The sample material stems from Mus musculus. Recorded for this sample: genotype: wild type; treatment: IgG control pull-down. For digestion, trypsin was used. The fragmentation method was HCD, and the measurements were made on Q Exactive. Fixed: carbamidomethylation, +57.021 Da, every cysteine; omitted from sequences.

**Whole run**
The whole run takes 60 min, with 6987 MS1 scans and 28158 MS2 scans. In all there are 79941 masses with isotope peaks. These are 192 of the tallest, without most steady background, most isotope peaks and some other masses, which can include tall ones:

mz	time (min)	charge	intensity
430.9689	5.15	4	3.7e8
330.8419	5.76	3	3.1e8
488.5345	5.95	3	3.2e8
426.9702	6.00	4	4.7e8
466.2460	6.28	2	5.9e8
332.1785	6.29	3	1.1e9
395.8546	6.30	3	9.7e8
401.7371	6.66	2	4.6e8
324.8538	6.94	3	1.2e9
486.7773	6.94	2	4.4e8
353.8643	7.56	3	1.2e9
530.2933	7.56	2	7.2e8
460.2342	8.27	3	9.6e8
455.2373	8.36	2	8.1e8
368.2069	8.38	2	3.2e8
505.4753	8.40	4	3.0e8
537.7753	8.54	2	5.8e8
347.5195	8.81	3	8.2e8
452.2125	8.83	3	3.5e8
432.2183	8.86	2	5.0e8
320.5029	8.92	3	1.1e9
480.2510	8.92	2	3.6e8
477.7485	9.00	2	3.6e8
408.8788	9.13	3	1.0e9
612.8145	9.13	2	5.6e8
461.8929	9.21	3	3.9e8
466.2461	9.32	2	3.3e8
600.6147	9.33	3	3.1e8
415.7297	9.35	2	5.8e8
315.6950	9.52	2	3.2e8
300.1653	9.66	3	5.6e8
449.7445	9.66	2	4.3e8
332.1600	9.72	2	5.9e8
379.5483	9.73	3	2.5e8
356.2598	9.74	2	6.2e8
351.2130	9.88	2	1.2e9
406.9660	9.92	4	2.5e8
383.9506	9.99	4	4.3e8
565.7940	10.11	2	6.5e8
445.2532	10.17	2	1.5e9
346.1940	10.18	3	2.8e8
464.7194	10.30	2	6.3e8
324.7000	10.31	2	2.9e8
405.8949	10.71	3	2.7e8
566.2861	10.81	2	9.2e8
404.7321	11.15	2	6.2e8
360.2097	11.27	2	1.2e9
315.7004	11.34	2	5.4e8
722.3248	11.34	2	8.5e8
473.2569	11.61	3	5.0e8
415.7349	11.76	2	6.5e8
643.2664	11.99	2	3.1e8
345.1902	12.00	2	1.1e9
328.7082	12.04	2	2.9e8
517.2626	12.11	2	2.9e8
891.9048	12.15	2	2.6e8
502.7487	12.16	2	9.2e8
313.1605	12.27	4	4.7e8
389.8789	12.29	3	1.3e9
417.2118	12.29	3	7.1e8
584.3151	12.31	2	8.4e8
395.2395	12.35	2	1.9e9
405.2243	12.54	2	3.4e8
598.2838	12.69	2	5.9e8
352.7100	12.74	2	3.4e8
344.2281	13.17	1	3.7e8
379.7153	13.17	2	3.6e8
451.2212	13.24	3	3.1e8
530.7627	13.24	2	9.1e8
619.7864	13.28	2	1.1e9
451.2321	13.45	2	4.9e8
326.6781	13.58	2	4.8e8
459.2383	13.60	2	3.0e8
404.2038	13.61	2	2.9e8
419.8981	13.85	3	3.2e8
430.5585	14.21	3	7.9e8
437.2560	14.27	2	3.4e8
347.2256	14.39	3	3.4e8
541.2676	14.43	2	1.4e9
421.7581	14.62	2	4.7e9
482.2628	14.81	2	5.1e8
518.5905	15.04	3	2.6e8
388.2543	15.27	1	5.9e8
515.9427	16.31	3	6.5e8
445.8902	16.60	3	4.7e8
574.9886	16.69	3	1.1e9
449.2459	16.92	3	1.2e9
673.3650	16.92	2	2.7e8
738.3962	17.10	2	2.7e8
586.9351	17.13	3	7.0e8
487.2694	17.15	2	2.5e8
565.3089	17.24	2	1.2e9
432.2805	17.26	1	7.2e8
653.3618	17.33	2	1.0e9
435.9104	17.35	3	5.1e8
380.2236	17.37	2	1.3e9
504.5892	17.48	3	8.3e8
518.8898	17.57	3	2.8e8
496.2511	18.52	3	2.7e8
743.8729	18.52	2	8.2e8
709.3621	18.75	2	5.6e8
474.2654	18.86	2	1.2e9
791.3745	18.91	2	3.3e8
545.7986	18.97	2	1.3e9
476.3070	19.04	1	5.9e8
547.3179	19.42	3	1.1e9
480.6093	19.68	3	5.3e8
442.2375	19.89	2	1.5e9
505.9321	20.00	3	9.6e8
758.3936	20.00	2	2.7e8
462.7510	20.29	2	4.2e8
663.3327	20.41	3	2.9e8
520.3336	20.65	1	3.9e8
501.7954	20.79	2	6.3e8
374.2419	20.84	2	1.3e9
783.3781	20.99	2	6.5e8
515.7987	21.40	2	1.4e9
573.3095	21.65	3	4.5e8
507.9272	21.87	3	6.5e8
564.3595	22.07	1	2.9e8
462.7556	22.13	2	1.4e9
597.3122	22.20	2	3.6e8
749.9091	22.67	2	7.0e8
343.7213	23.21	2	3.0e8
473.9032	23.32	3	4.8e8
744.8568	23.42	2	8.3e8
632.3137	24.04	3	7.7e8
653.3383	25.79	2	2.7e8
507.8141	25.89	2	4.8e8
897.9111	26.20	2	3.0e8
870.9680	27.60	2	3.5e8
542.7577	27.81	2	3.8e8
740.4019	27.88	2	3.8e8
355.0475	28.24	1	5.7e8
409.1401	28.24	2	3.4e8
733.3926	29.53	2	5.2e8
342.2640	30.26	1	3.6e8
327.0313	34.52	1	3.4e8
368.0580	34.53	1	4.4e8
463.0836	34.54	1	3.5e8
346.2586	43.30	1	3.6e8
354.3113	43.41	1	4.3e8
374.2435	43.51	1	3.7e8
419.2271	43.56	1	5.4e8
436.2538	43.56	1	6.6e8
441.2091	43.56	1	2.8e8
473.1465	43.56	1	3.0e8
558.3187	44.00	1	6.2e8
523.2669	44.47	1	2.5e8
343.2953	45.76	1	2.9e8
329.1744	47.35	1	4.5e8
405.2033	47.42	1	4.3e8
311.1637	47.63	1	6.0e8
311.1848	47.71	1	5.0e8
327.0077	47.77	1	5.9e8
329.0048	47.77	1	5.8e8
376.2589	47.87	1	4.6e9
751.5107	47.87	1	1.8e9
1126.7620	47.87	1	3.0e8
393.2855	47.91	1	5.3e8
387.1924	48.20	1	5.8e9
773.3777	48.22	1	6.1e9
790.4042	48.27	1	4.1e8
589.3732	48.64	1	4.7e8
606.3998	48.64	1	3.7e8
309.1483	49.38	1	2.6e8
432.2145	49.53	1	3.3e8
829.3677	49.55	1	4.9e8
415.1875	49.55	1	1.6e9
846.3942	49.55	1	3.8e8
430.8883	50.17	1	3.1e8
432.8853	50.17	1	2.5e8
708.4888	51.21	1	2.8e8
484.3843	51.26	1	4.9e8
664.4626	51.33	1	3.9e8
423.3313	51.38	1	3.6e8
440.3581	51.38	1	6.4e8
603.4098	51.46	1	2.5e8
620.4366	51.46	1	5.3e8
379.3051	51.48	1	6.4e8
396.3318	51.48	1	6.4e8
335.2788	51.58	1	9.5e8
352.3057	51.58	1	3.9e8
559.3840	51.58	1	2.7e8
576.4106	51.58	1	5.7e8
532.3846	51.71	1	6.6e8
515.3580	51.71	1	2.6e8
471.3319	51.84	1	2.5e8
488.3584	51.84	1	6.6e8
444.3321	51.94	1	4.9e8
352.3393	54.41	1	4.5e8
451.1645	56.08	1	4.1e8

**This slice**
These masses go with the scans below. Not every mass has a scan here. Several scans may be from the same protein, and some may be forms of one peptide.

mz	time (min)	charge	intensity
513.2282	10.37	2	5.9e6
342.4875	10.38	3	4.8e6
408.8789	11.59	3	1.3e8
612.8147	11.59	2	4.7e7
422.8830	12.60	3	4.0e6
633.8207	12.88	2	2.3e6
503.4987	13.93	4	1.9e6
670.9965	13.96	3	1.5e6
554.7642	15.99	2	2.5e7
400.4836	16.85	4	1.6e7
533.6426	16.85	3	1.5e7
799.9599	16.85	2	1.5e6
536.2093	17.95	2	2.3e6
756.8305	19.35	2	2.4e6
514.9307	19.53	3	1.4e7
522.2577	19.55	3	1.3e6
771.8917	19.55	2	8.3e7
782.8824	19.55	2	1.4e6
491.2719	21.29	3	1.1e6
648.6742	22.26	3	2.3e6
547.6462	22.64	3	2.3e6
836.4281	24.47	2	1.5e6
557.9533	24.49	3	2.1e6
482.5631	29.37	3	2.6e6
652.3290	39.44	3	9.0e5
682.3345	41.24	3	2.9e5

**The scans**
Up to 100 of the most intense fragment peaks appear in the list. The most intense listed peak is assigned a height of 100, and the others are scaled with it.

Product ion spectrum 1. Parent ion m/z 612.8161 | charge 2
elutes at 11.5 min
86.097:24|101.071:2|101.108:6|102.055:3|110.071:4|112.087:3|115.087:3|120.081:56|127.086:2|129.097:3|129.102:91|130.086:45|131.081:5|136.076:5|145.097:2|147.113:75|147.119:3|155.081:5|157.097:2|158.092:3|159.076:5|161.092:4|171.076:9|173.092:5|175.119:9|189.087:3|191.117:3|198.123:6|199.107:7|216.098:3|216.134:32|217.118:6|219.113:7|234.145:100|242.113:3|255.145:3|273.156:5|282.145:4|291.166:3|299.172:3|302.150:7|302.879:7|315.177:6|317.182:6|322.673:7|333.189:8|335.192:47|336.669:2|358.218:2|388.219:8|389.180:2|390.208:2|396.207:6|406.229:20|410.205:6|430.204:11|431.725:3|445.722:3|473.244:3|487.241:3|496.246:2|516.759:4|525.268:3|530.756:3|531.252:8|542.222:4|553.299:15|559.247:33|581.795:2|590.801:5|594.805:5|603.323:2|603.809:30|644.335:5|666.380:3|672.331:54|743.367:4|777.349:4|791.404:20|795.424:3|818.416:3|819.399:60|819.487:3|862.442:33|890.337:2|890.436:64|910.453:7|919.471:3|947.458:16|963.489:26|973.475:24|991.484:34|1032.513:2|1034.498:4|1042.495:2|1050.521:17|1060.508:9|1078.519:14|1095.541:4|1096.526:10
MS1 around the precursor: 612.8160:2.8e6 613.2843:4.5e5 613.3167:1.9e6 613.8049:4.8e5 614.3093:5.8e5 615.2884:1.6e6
What it could be: {"ASRDEIFATSK": 0.99}
Protein: Myosin-11 (Myh11, O08638)
Matched peaks:
- 234.145: y2
- 129.102: y1-H2O
- 147.113: y1
- 890.436: b8
- 819.399: b7
- 120.081: immonium F
- 672.331: b6
- 335.192: y3
- 130.086: y1-NH3
- 991.484: b9
- 559.247: b5
- 862.442: a8
- 216.134: y2-H2O
- 603.809: precursor-H2O++
- 963.489: a9
- 86.097: immonium L/I
- 973.475: b9-H2O
- 406.229: y4
- 791.404: a7
- 1050.521: a10
- 553.299: y5
- 1078.519: b10
- 430.204: b4
- 1060.508: b10-H2O
- 171.076: internal TS-H2O
- 388.219: y4-H2O
- 531.252: b10-NH3++
- 910.453: y8
- 219.113: internal FA
- 217.118: y2-NH3
- 410.205: b7++
- 101.108: immonium K
- 317.182: y3-H2O
- 315.177: b3
- 644.335: a6
- 131.081: a2
- 173.092: internal AT
- 159.076: b2
- 155.081: internal AT-H2O
- 161.092: internal TS-CO
- 542.222: b5-NH3
- 189.087: internal TS
- 666.380: y6
- 102.055: immonium E
- 795.424: y7
- 191.117: internal FA-CO
- 445.722: b8++
- 525.268: y9-NH3++
- 487.241: b9-H2O++
- 112.087: immonium R-NH3
- 530.756: b10-H2O++
- 496.246: b9++
- 145.097: internal AT-CO
- 336.669: b6++

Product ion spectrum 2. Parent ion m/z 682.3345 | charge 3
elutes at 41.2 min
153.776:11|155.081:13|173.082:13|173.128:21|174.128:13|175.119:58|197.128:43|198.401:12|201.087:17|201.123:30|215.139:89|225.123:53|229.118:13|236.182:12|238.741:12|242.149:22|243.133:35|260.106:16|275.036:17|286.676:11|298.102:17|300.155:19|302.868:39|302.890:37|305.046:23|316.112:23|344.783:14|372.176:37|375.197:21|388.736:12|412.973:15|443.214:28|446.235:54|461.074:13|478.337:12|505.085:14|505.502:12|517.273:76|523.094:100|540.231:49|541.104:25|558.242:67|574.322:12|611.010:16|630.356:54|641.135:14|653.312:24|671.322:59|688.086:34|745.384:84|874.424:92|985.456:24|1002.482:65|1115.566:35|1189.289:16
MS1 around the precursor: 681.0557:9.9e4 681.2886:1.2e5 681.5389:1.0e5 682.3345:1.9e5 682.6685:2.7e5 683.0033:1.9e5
What it could be: {"(ac)-SLEADLMQLQEDLAAAER": 0.90}
Protein: Myosin-11 (Myh11, O08638)
Matched peaks:
- 874.424: y8
- 215.139: a2
- 745.384: y7
- 517.273: y5
- 558.242: b5
- 1002.482: y9
- 671.322: b6
- 175.119: y1
- 446.235: y4
- 630.356: y6
- 225.123: b2-H2O
- 540.231: b5-H2O
- 372.176: b3
- 1115.566: y10
- 243.133: b2
- 201.123: internal DL-CO
- 443.214: b4
- 653.312: b6-H2O
- 985.456: y9-NH3
- 316.112: internal EAD
- 242.149: internal QL
- 375.197: y3
- 300.155: internal ADL
- 298.102: internal EAD-H2O
- 201.087: internal EA
- 260.106: internal MQ
- 229.118: internal DL

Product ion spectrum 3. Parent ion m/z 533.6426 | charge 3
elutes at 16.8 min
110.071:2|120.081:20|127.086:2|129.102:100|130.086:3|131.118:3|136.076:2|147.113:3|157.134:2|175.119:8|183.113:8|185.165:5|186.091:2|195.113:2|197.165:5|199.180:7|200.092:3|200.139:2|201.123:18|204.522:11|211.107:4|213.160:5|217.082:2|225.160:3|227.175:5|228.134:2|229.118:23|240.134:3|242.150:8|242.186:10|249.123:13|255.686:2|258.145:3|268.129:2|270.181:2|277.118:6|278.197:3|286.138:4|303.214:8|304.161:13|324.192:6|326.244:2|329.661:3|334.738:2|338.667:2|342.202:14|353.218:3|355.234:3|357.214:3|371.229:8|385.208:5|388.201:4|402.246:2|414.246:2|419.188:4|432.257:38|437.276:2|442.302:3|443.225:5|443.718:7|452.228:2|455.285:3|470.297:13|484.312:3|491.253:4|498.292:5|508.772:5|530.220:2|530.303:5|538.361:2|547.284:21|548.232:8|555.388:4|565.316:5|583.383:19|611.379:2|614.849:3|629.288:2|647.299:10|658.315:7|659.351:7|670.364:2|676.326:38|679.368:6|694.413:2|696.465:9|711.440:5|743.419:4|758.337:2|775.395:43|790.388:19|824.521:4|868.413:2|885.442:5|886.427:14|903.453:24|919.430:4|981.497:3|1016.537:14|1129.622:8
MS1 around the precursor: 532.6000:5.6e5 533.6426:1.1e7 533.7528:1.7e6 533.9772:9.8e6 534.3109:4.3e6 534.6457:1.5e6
What it could be: {"LKEVLLQVEDERK": 0.99}
Protein: Myosin-11 (Myh11, O08638)
Matched peaks:
- 129.102: y1-H2O
- 775.395: y6
- 676.326: y5
- 432.257: y3
- 903.453: y7
- 229.118: internal EV
- 547.284: y4
- 583.383: b5
- 201.123: internal EV-CO
- 342.202: internal EVL
- 886.427: y7-NH3
- 1016.537: y8
- 470.297: b4
- 242.186: b2
- 696.465: b6
- 371.229: b3
- 242.150: internal LQ
- 1129.622: y9
- 303.214: y2
- 658.315: y5-H2O
- 443.718: y7-NH3++
- 199.180: internal LL-CO
- 679.368: y11++
- 324.192: internal EVL-H2O
- 885.442: y7-H2O
- 565.316: y9++
- 443.225: y7-H2O++
- 213.160: internal VL
- 227.175: internal LL
- 185.165: internal VL-CO
- 508.772: y8++
- 211.107: internal EV-H2O
- 555.388: a5
- 824.521: b7
- 743.419: y12++
- 388.201: y6++
- 455.285: internal EVLL
- 355.234: internal LLQ
- 357.214: internal KEV
- 240.134: internal KE-H2O
- 329.661: y5-H2O++
- 130.086: y1-NH3
- 225.160: b2-NH3
- 258.145: internal KE
- 147.113: y1
- 614.849: y10++
- 442.302: a4
- 353.218: b3-H2O
- 530.220: internal EDER
- 414.246: y3-H2O
- 200.139: internal QV-CO
- 670.364: y11-H2O++
- 452.228: y7++
- 228.134: internal QV
- 338.667: y5++
- 326.244: internal VLL
Probable co-eluting peptide: FEMEQNLR [z=2] - y1 175.119, b2 277.118, y3 402.246, y4 530.303, y5 659.351, y6 790.388, y7 919.430

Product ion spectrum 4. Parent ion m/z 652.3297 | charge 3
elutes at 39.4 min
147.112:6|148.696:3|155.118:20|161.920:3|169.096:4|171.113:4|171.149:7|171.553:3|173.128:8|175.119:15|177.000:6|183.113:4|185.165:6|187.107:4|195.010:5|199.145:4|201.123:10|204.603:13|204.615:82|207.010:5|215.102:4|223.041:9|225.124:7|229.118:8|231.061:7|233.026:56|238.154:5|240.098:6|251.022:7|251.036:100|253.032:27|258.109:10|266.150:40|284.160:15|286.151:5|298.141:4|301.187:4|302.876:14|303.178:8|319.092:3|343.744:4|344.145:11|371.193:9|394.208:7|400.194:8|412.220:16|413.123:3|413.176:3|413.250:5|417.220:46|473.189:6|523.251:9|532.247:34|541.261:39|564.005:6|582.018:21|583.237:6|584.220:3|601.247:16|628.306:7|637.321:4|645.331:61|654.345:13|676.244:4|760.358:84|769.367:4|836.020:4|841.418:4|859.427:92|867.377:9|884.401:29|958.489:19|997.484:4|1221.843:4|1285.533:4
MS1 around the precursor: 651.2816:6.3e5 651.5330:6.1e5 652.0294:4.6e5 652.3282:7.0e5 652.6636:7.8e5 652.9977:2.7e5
What it could be: {"(ac)-LQQELDDLVVDLDNQR": 0.85}
Protein: Myosin-11 (Myh11, O08638)
Matched peaks:
- 859.427: y7
- 760.358: y6
- 645.331: y5
- 417.220: y3
- 266.150: b2-H2O
- 541.261: b4
- 532.247: y4
- 884.401: b7
- 958.489: y8
- 412.220: b3
- 175.119: y1
- 284.160: b2
- 654.345: b5
- 344.145: internal LDD
- 201.123: internal LD-CO
- 258.109: internal QE
- 523.251: b4-H2O
- 867.377: b7-NH3
- 371.193: internal QEL
- 229.118: internal LD
- 303.178: y2
- 400.194: y3-NH3
- 628.306: y5-NH3
- 231.061: internal DD
- 171.149: internal VV-CO
- 394.208: b3-H2O
- 240.098: internal QE-H2O
- 473.189: internal ELDD
- 286.151: y2-NH3
- 997.484: b8
- 769.367: b6
- 215.102: internal VD
- 841.418: y7-H2O
- 187.107: internal VD-CO
- 637.321: b5-NH3
- 199.145: internal VV

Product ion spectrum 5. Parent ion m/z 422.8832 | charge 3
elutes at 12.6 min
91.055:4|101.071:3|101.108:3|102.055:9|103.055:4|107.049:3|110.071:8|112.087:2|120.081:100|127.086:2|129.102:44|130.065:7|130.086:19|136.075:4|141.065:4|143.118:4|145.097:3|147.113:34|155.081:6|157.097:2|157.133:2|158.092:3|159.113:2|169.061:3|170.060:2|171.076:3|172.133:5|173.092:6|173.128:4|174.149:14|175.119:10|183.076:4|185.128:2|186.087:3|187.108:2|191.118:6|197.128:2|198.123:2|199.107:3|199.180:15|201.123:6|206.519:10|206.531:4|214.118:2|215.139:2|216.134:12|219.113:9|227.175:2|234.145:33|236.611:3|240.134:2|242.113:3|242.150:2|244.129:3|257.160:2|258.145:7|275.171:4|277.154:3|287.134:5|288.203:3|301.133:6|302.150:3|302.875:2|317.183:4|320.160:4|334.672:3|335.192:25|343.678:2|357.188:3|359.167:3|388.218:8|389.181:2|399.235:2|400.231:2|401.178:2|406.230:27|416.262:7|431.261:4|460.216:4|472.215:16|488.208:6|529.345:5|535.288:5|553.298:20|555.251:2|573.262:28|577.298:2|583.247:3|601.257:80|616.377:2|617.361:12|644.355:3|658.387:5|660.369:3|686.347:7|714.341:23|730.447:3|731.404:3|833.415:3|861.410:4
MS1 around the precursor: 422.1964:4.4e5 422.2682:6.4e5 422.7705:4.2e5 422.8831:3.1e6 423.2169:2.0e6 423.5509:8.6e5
Against scan 1, the neutral mass is about 42.01 Da heavier. Recurring here: that scan's y1, y2, y3, y4 and y5. Moved by the same mass: scan 1's b3 to 357.188, b4 to 472.215, b5 to 601.257, b6 to 714.341, b7 to 861.410.
What it could be: {"(ac)-ASRDEIFATSK": 0.90}
Protein: Myosin-11 (Myh11, O08638)
Matched peaks:
- 120.081: immonium F
- 601.257: b5
- 129.102: y1-H2O
- 147.113: y1
- 234.145: y2
- 573.262: a5
- 406.230: y4
- 335.192: y3
- 714.341: b6
- 553.298: y5
- 130.086: y1-NH3
- 472.215: b4
- 216.134: y2-H2O
- 219.113: internal FA
- 102.055: immonium E
- 388.218: y4-H2O
- 686.347: a6
- 191.118: internal FA-CO
- 301.133: b5++
- 173.092: a2
- 488.208: internal SRDE
- 535.288: y5-H2O
- 317.183: y3-H2O
- 183.076: b2-H2O
- 861.410: b7
- 320.160: internal FAT
- 236.611: b4++
- 359.167: internal SRD
- 357.188: b3
- 101.108: immonium K
- 583.247: b5-H2O
- 277.154: y5++
- 833.415: a7
- 302.150: internal FAT-H2O
- 401.178: internal RDE
- 577.298: y10++
- 112.087: immonium R-NH3

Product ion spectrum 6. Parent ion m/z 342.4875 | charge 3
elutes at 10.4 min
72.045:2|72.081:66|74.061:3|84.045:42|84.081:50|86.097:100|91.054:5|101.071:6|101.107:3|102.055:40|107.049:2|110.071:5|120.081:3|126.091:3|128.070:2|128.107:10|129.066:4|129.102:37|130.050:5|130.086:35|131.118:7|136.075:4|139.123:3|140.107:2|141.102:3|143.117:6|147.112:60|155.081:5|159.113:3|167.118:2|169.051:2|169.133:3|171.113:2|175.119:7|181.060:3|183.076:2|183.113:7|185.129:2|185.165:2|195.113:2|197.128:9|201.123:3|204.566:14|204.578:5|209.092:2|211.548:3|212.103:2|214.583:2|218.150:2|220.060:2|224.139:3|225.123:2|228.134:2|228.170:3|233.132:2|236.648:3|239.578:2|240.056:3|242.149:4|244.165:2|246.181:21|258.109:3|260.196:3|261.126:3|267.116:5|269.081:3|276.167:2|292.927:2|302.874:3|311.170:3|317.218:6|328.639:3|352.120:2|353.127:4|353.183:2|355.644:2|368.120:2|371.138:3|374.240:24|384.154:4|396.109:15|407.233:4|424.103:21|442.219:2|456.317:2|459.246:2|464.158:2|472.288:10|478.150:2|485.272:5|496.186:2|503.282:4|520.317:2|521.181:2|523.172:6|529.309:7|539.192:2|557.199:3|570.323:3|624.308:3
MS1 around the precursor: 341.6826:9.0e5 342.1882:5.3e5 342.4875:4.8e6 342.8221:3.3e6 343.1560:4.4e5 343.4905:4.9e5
What it could be: {"LQEVEGAVK and an iron(III) ion in place of three protons (+52.911 Da), position not fixed by the fragments": 0.90}
Protein: Myosin-11 (Myh11, O08638)
Matched peaks:
- 86.097: immonium L/I
- 72.081: immonium V
- 147.112: y1
- 84.081: immonium K-NH3
- 84.045: immonium E-H2O
- 102.055: immonium E
- 129.102: y1-H2O
- 130.086: y1-NH3
- 374.240: y4
- 424.103: b3
- 246.181: y2
- 396.109: a3
- 101.071: immonium Q
- 317.218: y3
- 523.172: b4
- 143.117: internal AV-CO
- 485.272: y5-H2O
- 242.149: b2
- 129.066: internal GA
- 503.282: y5
- 224.139: b2-H2O
- 228.170: y2-H2O
- 258.109: internal EGA
- 101.107: immonium K
- 159.113: y3++
- 74.061: y1++
- 171.113: internal AV
- 225.123: b2-NH3
- 228.134: internal GAV

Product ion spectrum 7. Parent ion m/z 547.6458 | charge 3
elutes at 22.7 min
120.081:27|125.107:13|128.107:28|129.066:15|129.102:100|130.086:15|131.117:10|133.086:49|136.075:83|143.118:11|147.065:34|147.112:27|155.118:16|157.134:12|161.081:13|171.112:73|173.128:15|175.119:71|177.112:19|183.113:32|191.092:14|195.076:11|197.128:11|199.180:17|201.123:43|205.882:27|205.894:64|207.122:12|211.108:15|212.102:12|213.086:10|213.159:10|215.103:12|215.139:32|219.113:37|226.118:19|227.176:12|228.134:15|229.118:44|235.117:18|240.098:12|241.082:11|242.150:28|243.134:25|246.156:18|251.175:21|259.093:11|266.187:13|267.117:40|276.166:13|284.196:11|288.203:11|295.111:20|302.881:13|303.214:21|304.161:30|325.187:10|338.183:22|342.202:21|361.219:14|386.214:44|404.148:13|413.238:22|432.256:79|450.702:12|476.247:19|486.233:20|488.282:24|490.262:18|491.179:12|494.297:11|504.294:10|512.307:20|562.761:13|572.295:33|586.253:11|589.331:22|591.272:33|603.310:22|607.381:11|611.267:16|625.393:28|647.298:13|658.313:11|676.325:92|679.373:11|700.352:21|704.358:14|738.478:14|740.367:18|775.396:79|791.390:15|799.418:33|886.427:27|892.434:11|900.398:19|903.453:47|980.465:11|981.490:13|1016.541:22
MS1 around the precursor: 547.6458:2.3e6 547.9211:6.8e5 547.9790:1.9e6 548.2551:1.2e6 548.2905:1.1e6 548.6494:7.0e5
Compared with scan 3, the neutral mass is about 42.01 Da heavier. Recurring here: scan 3's y1, y2, y3, y5, y6, y7, y8 and y11++. Moved by the same mass: scan 3's b2 to 284.196, b3 to 413.238, b4 to 512.307, b5 to 625.393, b6 to 738.478.
What it could be: {"(ac)-LKEVLLQVEDERK": 0.85}
Protein: Myosin-11 (Myh11, O08638)
Matched peaks:
- 129.102: y1-H2O
- 676.325: y5
- 432.256: y3
- 775.396: y6
- 903.453: y7
- 625.393: b5
- 128.107: a1
- 147.112: y1
- 886.427: y7-NH3
- 413.238: b3
- 1016.541: y8
- 303.214: y2
- 342.202: internal EVL
- 512.307: b4
- 130.086: y1-NH3
- 738.478: b6
- 266.187: b2-H2O
- 207.122: b3++
- 607.381: b5-H2O
- 679.373: y11++
- 494.297: b4-H2O
- 658.313: y5-H2O
- 284.196: b2

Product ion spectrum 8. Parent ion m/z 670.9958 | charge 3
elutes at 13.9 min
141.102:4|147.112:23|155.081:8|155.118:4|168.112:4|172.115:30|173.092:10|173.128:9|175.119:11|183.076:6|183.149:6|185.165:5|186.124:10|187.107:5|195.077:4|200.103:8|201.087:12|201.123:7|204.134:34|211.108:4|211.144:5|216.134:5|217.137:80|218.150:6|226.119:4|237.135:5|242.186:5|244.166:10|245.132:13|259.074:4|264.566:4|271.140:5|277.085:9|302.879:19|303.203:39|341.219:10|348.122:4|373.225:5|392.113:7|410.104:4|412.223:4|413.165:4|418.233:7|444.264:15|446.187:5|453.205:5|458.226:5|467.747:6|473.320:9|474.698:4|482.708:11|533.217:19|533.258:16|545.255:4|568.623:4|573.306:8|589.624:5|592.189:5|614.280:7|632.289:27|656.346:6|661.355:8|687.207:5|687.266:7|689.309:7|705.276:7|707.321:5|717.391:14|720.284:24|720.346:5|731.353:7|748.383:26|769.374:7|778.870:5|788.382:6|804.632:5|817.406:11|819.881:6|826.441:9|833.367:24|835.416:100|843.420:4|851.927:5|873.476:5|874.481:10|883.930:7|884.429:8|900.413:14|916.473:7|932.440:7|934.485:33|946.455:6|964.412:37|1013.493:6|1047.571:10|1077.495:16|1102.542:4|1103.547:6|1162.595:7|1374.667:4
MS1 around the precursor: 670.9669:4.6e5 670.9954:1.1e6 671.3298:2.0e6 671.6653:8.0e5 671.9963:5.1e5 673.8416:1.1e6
What it could be: {"MLKAEM(ox)EDLVSSKDDVGK": 0.99}
Protein: Myosin-11 (Myh11, O08638)
Matched peaks:
- 835.416: y8
- 217.137: a2
- 303.203: y3
- 964.412: b8
- 204.134: y2
- 934.485: y9
- 748.383: y7
- 147.112: y1
- 1077.495: b9
- 533.258: y5
- 444.264: b4
- 900.413: b8-CH4SO
- 245.132: b2
- 201.087: internal AE
- 817.406: y8-H2O
- 482.708: b8++
- 186.124: y2-H2O
- 1047.571: y10
- 173.092: internal AE-CO
- 277.085: internal EM(ox)
- 573.306: b5
- 884.429: y16++ 13C
- 661.355: y6
- 392.113: internal M(ox)ED
- 1162.595: y11
- 418.233: y4
- 883.930: y16++
- 731.353: y7-NH3
- 916.473: y9-H2O
- 183.076: internal AE-H2O
- 656.346: b6-CH4SO
- 819.881: y15++
- 1013.493: b9-CH4SO
- 788.382: b14-H2O++
- 467.747: y9++
- 458.226: internal KDDV
- 216.134: internal SK
- 373.225: b3
- 187.107: y2-NH3
- 589.624: y16+++
- 720.346: b6
- 242.186: internal LK
- 446.187: internal SKDD
- 851.927: y16-CH4SO++
- 259.074: internal EM(ox)-H2O
- 1374.667: y13-CH4SO
- 348.122: internal AEM(ox)

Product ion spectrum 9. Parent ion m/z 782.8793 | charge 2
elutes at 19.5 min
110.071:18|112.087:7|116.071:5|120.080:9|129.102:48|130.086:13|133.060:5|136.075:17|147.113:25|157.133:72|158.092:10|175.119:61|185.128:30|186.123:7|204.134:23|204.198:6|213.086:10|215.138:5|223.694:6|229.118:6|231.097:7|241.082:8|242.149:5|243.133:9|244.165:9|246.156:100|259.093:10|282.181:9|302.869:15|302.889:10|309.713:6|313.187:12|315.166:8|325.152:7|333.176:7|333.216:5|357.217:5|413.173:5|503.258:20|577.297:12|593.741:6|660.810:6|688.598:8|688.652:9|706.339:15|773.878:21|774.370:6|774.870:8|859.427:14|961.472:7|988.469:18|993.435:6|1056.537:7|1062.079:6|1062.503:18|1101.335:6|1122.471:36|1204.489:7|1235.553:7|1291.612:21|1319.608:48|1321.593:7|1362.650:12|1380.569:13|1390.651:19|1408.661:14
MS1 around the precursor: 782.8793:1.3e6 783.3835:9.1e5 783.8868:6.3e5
What it could be: {"IAQLEEQVEQEAR, carrying a sodium ion in place of a proton (+21.982 Da) at an undetermined site": 0.90}
Protein: Myosin-11 (Myh11, O08638)
Matched peaks:
- 246.156: y2
- 157.133: a2
- 175.119: y1
- 1319.608: b11
- 1122.471: y9-NH3
- 185.128: b2
- 1291.612: a11
- 773.878: precursor-H2O++
- 503.258: y4
- 1390.651: b12
- 1062.503: b9
- 988.469: y8
- 706.339: b6
- 859.427: y7
- 1362.650: a12
- 577.297: b5
- 313.187: b3
- 158.092: y1-NH3
- 774.870: precursor-NH3++ 13C
- 1235.553: y10-NH3
- 112.087: immonium R-NH3
- 229.118: internal VE
- 774.370: precursor-NH3++
- 242.149: internal QL

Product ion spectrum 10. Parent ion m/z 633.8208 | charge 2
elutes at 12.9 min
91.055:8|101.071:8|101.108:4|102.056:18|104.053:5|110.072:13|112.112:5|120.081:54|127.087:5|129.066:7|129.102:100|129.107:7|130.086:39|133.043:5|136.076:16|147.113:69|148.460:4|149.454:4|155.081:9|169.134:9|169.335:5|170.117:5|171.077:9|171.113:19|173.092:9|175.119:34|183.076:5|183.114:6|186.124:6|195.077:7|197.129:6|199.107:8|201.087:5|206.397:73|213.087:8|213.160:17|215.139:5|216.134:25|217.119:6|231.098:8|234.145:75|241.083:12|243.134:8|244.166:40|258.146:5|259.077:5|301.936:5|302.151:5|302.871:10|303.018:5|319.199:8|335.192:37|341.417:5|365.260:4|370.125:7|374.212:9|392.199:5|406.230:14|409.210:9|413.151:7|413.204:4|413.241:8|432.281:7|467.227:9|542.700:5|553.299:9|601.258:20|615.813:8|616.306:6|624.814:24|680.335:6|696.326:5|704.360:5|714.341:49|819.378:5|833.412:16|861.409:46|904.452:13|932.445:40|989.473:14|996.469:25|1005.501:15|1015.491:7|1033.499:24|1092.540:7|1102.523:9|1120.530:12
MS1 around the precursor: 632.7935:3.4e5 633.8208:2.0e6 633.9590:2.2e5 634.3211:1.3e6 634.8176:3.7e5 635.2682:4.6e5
Same neutral mass as scan 5, at another charge and at about the same time. Shared peaks include scan 5's b5, b6, b7, y1, y2, y3, y4 and y5.
What it could be: {"(ac)-ASRDEIFATSK": 0.75}
Protein: Myosin-11 (Myh11, O08638), if the peptide is right
Matched peaks:
- 129.102: y1-H2O
- 234.145: y2
- 147.113: y1
- 120.081: immonium F
- 714.341: b6
- 861.409: b7
- 932.445: b8
- 130.086: y1-NH3
- 335.192: y3
- 216.134: y2-H2O
- 624.814: precursor-H2O++
- 1033.499: b9
- 601.258: b5
- 102.056: immonium E
- 833.412: a7
- 1005.501: a9
- 406.230: y4
- 904.452: a8
- 1120.530: b10
- 553.299: y5
- 1102.523: b10-H2O
- 173.092: a2
- 243.134: internal EI
- 1015.491: b9-H2O
- 1092.540: a10
- 217.119: y2-NH3
- 201.087: b2
- 215.139: internal EI-CO
- 696.326: b6-H2O
- 183.076: b2-H2O
- 101.108: immonium K

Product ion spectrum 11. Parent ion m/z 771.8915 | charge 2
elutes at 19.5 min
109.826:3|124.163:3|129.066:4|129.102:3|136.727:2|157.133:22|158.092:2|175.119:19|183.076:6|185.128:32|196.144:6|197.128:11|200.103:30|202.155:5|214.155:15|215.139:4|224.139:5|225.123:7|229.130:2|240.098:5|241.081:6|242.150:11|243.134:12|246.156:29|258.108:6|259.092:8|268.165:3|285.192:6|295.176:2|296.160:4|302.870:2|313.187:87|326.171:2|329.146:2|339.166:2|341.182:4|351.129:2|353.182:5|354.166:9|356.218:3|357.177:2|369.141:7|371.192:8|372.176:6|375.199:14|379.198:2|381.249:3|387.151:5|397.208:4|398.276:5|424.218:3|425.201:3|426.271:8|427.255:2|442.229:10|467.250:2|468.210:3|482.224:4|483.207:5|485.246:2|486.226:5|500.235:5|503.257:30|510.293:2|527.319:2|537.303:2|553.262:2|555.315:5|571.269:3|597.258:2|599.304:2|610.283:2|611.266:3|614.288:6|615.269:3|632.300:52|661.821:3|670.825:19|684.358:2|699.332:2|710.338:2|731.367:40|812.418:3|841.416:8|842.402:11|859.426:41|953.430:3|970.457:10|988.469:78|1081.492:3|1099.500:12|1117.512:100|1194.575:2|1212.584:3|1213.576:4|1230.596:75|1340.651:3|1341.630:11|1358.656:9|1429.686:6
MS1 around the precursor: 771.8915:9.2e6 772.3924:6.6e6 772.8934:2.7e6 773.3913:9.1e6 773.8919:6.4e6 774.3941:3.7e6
Against scan 9, this peptide measures about 21.98 Da lighter. Shared peaks include scan 9's b2, b3, y1, y2, y4, y7 and y8. Moved by the same mass: scan 9's b5 to 555.315, b6 to 684.358.
What it could be: {"IAQLEEQVEQEAR": 0.99}
Protein: Myosin-11 (Myh11, O08638)
Matched peaks:
- 1117.512: y9
- 313.187: b3
- 988.469: y8
- 1230.596: y10
- 632.300: y5
- 859.426: y7
- 731.367: y6
- 185.128: b2
- 200.103: internal AQ
- 503.257: y4
- 246.156: y2
- 157.133: a2
- 670.825: y11-H2O++
- 175.119: y1
- 214.155: internal QL-CO
- 375.199: y3
- 243.134: internal LE
- 1099.500: y9-H2O
- 242.150: internal QL
- 842.402: y7-NH3
- 1341.630: y11-NH3
- 970.457: y8-H2O
- 442.229: internal AQLE
- 1358.656: y11
- 354.166: internal LEE-H2O
- 371.192: internal QLE
- 841.416: y7-H2O
- 426.271: b4
- 259.092: internal EE
- 225.123: internal LE-H2O
- 369.141: internal EEQ-H2O
- 241.081: internal EE-H2O
- 258.108: internal EQ
- 614.288: y5-H2O
- 1429.686: y12
- 285.192: a3
- 372.176: internal LEE
- 387.151: internal EEQ
- 240.098: internal EQ-H2O
- 555.315: b5
- 353.182: internal QLE-H2O
- 500.235: internal QLEE
- 486.226: y4-NH3
- 398.276: a4
- 1213.576: y10-NH3
- 296.160: b3-NH3
- 215.139: internal LE-CO
- 615.269: y5-NH3
- 812.418: b7
- 1212.584: y10-H2O
- 1340.651: y11-H2O
- 295.176: b3-H2O
- 684.358: b6
- 158.092: y1-NH3
- 339.166: internal EQV-H2O
- 485.246: y4-H2O
- 357.177: internal EQV
- 537.303: b5-H2O
- 527.319: a5
- 229.130: y2-NH3
- 329.146: internal QEA

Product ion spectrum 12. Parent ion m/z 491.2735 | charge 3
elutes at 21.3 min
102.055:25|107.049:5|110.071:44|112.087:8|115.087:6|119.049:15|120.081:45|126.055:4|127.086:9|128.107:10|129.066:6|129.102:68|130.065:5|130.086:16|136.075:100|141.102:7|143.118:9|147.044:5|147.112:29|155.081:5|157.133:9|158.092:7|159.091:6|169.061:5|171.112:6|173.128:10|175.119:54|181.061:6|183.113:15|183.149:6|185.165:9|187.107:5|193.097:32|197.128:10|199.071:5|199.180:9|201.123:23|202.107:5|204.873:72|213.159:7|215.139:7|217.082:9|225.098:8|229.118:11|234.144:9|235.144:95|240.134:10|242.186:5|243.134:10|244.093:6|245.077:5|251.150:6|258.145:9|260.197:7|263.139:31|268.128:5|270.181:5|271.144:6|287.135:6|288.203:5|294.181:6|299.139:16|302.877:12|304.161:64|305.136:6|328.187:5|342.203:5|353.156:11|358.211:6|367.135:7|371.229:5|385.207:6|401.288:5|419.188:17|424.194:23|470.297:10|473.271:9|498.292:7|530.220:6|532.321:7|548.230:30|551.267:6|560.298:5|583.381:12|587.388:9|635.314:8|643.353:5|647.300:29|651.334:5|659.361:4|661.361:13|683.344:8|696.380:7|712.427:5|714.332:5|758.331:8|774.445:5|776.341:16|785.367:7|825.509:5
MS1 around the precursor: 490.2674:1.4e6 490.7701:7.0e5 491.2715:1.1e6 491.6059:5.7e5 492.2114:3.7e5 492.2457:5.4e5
Relative to scan 3, this peptide measures about 127.11 Da lighter. Recurring here: that scan's b2, b3, b4 and b5. Shifted by that mass: scan 3's y7 to 776.341 (y6 here).
What it could be: {"LKEVLLQ(deam)VEDER": 0.99}
Protein: Myosin-11 (Myh11, O08638)
Matched peaks:
- 304.161: y2
- 175.119: y1
- 548.230: y4
- 647.300: y5
- 102.055: immonium E
- 419.188: y3
- 776.341: y6
- 583.381: b5
- 470.297: b4
- 758.331: y6-H2O
- 112.087: immonium R-NH3
- 158.092: y1-NH3
- 530.220: y4-H2O
- 287.135: y2-NH3
- 825.509: b7
- 242.186: b2
- 371.229: b3

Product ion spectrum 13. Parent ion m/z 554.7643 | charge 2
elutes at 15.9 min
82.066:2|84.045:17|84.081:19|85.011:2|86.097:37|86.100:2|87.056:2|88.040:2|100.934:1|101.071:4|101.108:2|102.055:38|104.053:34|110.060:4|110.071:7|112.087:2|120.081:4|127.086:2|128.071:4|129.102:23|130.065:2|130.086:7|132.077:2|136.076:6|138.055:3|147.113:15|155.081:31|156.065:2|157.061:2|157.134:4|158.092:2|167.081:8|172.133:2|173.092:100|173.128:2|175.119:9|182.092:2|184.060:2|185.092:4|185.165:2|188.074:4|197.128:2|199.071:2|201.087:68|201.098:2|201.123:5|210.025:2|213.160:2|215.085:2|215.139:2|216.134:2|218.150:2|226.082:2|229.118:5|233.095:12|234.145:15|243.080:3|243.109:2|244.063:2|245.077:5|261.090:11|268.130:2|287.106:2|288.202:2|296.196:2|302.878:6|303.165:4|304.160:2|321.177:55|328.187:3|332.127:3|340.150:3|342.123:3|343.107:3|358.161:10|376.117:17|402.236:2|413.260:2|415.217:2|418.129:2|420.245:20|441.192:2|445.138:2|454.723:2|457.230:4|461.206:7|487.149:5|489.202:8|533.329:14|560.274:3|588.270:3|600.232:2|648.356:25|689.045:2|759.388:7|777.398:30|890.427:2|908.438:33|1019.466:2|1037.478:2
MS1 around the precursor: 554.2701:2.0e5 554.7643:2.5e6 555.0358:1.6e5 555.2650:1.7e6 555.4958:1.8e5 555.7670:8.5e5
What it could be: {"AEMEDLVSSK": 0.99}
Protein: Myosin-11 (Myh11, O08638)
Matched peaks:
- 173.092: a2
- 201.087: b2
- 321.177: y3
- 102.055: immonium E
- 86.097: immonium L/I
- 104.053: immonium M
- 908.438: y8
- 777.398: y7
- 648.356: y6
- 129.102: y1-H2O
- 420.245: y4
- 84.081: immonium K-NH3
- 84.045: immonium E-H2O
- 376.117: internal MED
- 147.113: y1
- 234.145: y2
- 533.329: y5
- 233.095: internal EM-CO
- 261.090: internal EM
- 358.161: internal EDL
- 489.202: internal MEDL
- 130.086: y1-NH3
- 759.388: y7-H2O
- 245.077: internal ED
- 229.118: internal DL
- 201.123: internal DL-CO
- 303.165: y3-H2O
- 457.230: internal EDLV
- 243.080: internal EM-H2O
- 328.187: internal DLV
- 332.127: b3
- 340.150: internal EDL-H2O
- 216.134: y2-H2O
- 402.236: y4-H2O
- 185.165: internal LV-CO
- 1019.466: y9-H2O
- 454.723: y8++
- 213.160: internal LV
- 415.217: internal DLVS
- 101.108: immonium K
- 890.427: y8-H2O
- 88.040: immonium D
- 1037.478: y9

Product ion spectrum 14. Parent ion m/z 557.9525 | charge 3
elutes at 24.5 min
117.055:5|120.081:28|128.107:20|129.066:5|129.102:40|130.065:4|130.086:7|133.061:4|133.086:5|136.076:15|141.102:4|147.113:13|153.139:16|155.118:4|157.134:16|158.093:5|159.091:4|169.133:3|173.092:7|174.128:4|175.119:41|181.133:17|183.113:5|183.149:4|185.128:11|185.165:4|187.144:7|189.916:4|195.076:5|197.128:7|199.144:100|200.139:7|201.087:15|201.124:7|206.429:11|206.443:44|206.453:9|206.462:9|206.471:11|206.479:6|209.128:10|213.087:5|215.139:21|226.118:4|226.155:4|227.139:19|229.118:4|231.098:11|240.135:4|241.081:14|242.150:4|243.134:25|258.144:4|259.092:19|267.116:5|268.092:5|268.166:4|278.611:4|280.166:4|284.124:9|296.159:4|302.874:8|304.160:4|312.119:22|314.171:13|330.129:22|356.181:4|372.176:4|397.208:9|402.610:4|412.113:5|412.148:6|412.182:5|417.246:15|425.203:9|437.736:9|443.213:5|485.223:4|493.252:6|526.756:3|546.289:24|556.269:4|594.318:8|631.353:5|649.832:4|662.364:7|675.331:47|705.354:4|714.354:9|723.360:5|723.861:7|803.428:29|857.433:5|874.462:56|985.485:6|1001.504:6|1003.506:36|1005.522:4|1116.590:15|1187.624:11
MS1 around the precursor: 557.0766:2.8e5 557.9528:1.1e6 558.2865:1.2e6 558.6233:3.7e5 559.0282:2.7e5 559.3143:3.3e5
What it could be: {"(ac)-ALEEALEAKEELER": 0.85}
Protein: Myosin-11 (Myh11, O08638)
Matched peaks:
- 199.144: a2
- 874.462: y7
- 675.331: y5
- 175.119: y1
- 1003.506: y8
- 803.428: y6
- 243.134: internal LE
- 546.289: y4
- 330.129: internal EEA
- 312.119: internal EEA-H2O
- 215.139: internal LE-CO
- 259.092: internal EE
- 227.139: b2
- 157.134: internal AL-CO
- 417.246: y3
- 201.087: internal EA
- 1116.590: y9
- 241.081: internal EE-H2O
- 314.171: internal EAL
- 231.098: internal EE-CO
- 1187.624: y10
- 185.128: internal AL
- 209.128: y3++
- 714.354: y12-H2O++
- 437.736: y7++
- 594.318: y10++
- 173.092: internal EA-CO
- 200.139: internal AK
- 723.861: y12++ 13C
- 493.252: y8-H2O++
- 723.360: y12++
- 857.433: y7-NH3
- 443.213: internal LEEA
- 158.093: y1-NH3
- 240.135: internal KE-H2O
- 485.223: b4
- 304.160: y2
- 296.159: internal EAL-H2O
- 372.176: internal LEE
- 258.144: internal KE
- 356.181: b3
- 649.832: y11-H2O++

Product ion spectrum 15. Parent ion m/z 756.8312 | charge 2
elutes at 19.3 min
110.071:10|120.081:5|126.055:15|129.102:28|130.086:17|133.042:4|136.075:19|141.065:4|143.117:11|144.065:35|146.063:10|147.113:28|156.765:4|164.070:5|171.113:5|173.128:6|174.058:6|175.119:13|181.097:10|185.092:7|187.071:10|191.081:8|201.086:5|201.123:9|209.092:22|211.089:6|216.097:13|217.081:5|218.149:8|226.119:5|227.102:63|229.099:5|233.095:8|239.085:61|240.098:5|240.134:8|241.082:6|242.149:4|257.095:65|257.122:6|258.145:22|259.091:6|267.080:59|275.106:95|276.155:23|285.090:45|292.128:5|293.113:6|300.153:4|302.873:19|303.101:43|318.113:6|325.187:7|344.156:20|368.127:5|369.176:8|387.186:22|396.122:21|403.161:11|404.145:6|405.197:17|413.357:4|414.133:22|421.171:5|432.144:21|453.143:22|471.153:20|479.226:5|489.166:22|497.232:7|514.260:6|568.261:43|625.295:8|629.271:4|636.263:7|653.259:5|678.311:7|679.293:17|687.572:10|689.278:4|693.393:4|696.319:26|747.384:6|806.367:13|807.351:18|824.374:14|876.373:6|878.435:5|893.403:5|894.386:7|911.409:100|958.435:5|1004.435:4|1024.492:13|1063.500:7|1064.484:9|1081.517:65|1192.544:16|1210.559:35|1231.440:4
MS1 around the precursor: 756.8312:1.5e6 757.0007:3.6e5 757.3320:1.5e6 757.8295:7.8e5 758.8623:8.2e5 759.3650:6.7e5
What it could be: {"(ac)-EMEGLSQQYEEK": 0.80}
Protein: Myosin-11 (Myh11, O08638), if the peptide is right
Matched peaks:
- 911.409: y7
- 275.106: a2
- 1081.517: y9
- 285.090: b2-H2O
- 303.101: b2
- 568.261: y4
- 144.065: a1
- 1210.559: y10
- 129.102: y1-H2O
- 147.113: y1
- 696.319: y5
- 276.155: y2
- 387.186: y3-H2O
- 489.166: b4
- 258.145: y2-H2O
- 414.133: b3-H2O
- 432.144: b3
- 471.153: b4-H2O
- 344.156: internal SQQ
- 136.075: immonium Y
- 807.351: y6-NH3
- 679.293: y5-NH3
- 405.197: y3
- 130.086: y1-NH3
- 1192.544: y10-H2O
- 824.374: y6
- 216.097: internal SQ
- 806.367: y6-H2O
- 1024.492: y8
- 403.161: internal QYE-H2O
- 143.117: internal GL-CO
- 187.071: internal EG
- 201.123: internal LS
- 1064.484: y9-NH3
- 1063.500: y9-H2O
- 678.311: y5-H2O
- 894.386: y7-NH3
- 259.091: internal EE
- 293.113: internal YE
- 318.113: internal MEG
- 173.128: internal LS-CO
- 404.145: a3
- 241.082: internal EE-H2O
- 257.122: internal QQ
- 292.128: internal QY
- 893.403: y7-H2O
- 421.171: internal QYE
- 171.113: internal GL
- 689.278: b6
- 300.153: internal EGL

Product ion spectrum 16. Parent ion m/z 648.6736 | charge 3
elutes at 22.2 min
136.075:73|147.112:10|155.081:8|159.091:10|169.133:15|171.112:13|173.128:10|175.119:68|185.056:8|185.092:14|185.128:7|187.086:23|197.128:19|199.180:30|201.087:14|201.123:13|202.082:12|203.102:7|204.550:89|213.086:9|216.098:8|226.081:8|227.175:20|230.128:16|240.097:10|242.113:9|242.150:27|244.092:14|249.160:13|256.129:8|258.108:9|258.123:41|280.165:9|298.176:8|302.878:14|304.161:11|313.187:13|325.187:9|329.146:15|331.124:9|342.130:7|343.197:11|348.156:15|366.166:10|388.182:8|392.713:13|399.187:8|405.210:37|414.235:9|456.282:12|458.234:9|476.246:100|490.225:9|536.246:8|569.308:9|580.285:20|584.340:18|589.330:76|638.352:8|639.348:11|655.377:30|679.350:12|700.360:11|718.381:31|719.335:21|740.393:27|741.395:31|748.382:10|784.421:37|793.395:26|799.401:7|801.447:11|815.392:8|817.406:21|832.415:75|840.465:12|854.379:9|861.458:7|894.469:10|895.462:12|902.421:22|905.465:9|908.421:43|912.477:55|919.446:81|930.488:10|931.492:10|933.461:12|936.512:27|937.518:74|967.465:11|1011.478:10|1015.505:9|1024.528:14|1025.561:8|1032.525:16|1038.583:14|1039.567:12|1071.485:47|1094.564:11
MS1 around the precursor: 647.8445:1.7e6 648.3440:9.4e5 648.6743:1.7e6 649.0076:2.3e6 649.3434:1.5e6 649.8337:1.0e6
What it could be: {"(ac)-KATLQAEQLSNELATER": 0.90}
Protein: Myosin-11 (Myh11, O08638)
Matched peaks:
- 476.246: y4
- 919.446: y8
- 589.330: y5
- 832.415: y7
- 175.119: y1
- 912.477: b8
- 784.421: b7
- 405.210: y3
- 655.377: b6
- 242.150: b2
- 902.421: y8-NH3
- 584.340: b5
- 1032.525: y9
- 329.146: internal QAE
- 201.087: internal AE
- 244.092: internal NE
- 392.713: b7++
- 171.112: b1
- 313.187: internal LQA
- 201.123: internal LS
- 456.282: b4
- 202.082: internal SN
- 343.197: b3
- 304.161: y2
- 700.360: y6-H2O
- 240.097: internal EQ-H2O
- 894.469: b8-H2O
- 173.128: internal LS-CO
- 1015.505: y9-NH3
- 331.124: internal SNE
- 258.108: internal EQ
- 414.235: internal ATLQ
- 325.187: b3-H2O
- 458.234: y4-H2O
- 1025.561: b9
- 226.081: internal NE-H2O
- 388.182: y3-NH3
- 638.352: b6-NH3
- 216.098: internal NE-CO
- 815.392: y7-NH3
- 185.128: internal LA

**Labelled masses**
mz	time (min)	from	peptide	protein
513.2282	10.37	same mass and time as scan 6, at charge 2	LQEVEGAVK and an iron(III) ion in place of three protons (+52.911 Da), position not fixed by the fragments	Myh11
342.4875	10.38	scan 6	LQEVEGAVK + an iron(III) ion in place of three protons (+52.911 Da) (site open)	Myh11
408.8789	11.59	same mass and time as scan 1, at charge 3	ASRDEIFATSK	Myh11
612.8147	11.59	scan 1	ASRDEIFATSK	Myh11
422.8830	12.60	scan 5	(ac)-ASRDEIFATSK	Myh11
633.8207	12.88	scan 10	(ac)-ASRDEIFATSK (uncertain)	Myh11, if the peptide is right
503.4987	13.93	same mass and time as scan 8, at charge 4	MLKAEM(ox)EDLVSSKDDVGK	Myh11
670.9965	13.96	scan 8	MLKAEM(ox)EDLVSSKDDVGK	Myh11
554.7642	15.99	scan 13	AEMEDLVSSK	Myh11
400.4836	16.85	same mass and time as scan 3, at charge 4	LKEVLLQVEDERK	Myh11
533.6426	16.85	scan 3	LKEVLLQVEDERK	Myh11
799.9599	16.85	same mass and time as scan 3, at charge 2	LKEVLLQVEDERK	Myh11
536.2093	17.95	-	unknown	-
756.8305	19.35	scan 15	(ac)-EMEGLSQQYEEK (uncertain)	Myh11, if the peptide is right
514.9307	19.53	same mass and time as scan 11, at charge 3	IAQLEEQVEQEAR	Myh11
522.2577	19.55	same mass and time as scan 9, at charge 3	IAQLEEQVEQEAR, carrying a sodium ion in place of a proton (+21.982 Da) at an undetermined site	Myh11
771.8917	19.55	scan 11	IAQLEEQVEQEAR	Myh11
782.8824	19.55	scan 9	IAQLEEQVEQEAR, carrying a sodium ion in place of a proton (+21.982 Da) at an undetermined site	Myh11
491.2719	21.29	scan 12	LKEVLLQ(deam)VEDER	Myh11
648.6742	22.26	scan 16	(ac)-KATLQAEQLSNELATER	Myh11
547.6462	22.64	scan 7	(ac)-LKEVLLQVEDERK	Myh11
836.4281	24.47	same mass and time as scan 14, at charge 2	(ac)-ALEEALEAKEELER	Myh11
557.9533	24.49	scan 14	(ac)-ALEEALEAKEELER	Myh11
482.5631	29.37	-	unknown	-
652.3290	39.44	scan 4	(ac)-LQQELDDLVVDLDNQR	Myh11
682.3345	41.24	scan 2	(ac)-SLEADLMQLQEDLAAAER	Myh11

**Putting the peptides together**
- Scans 1, 2, 3, 4, 5, 6, 7, 8, 9, 11, 12, 13, 14 and 16: 11 peptides of Myosin-11 (Myh11, O08638). These scans cover residues 1425-1440, 1491-1504, 1508-1525, 1666-1676, 1684-1701, 1761-1777, 1801-1809, 1823-1835 and 1851-1863 of its 1972 residues. Scans 10 and 15 may belong here too.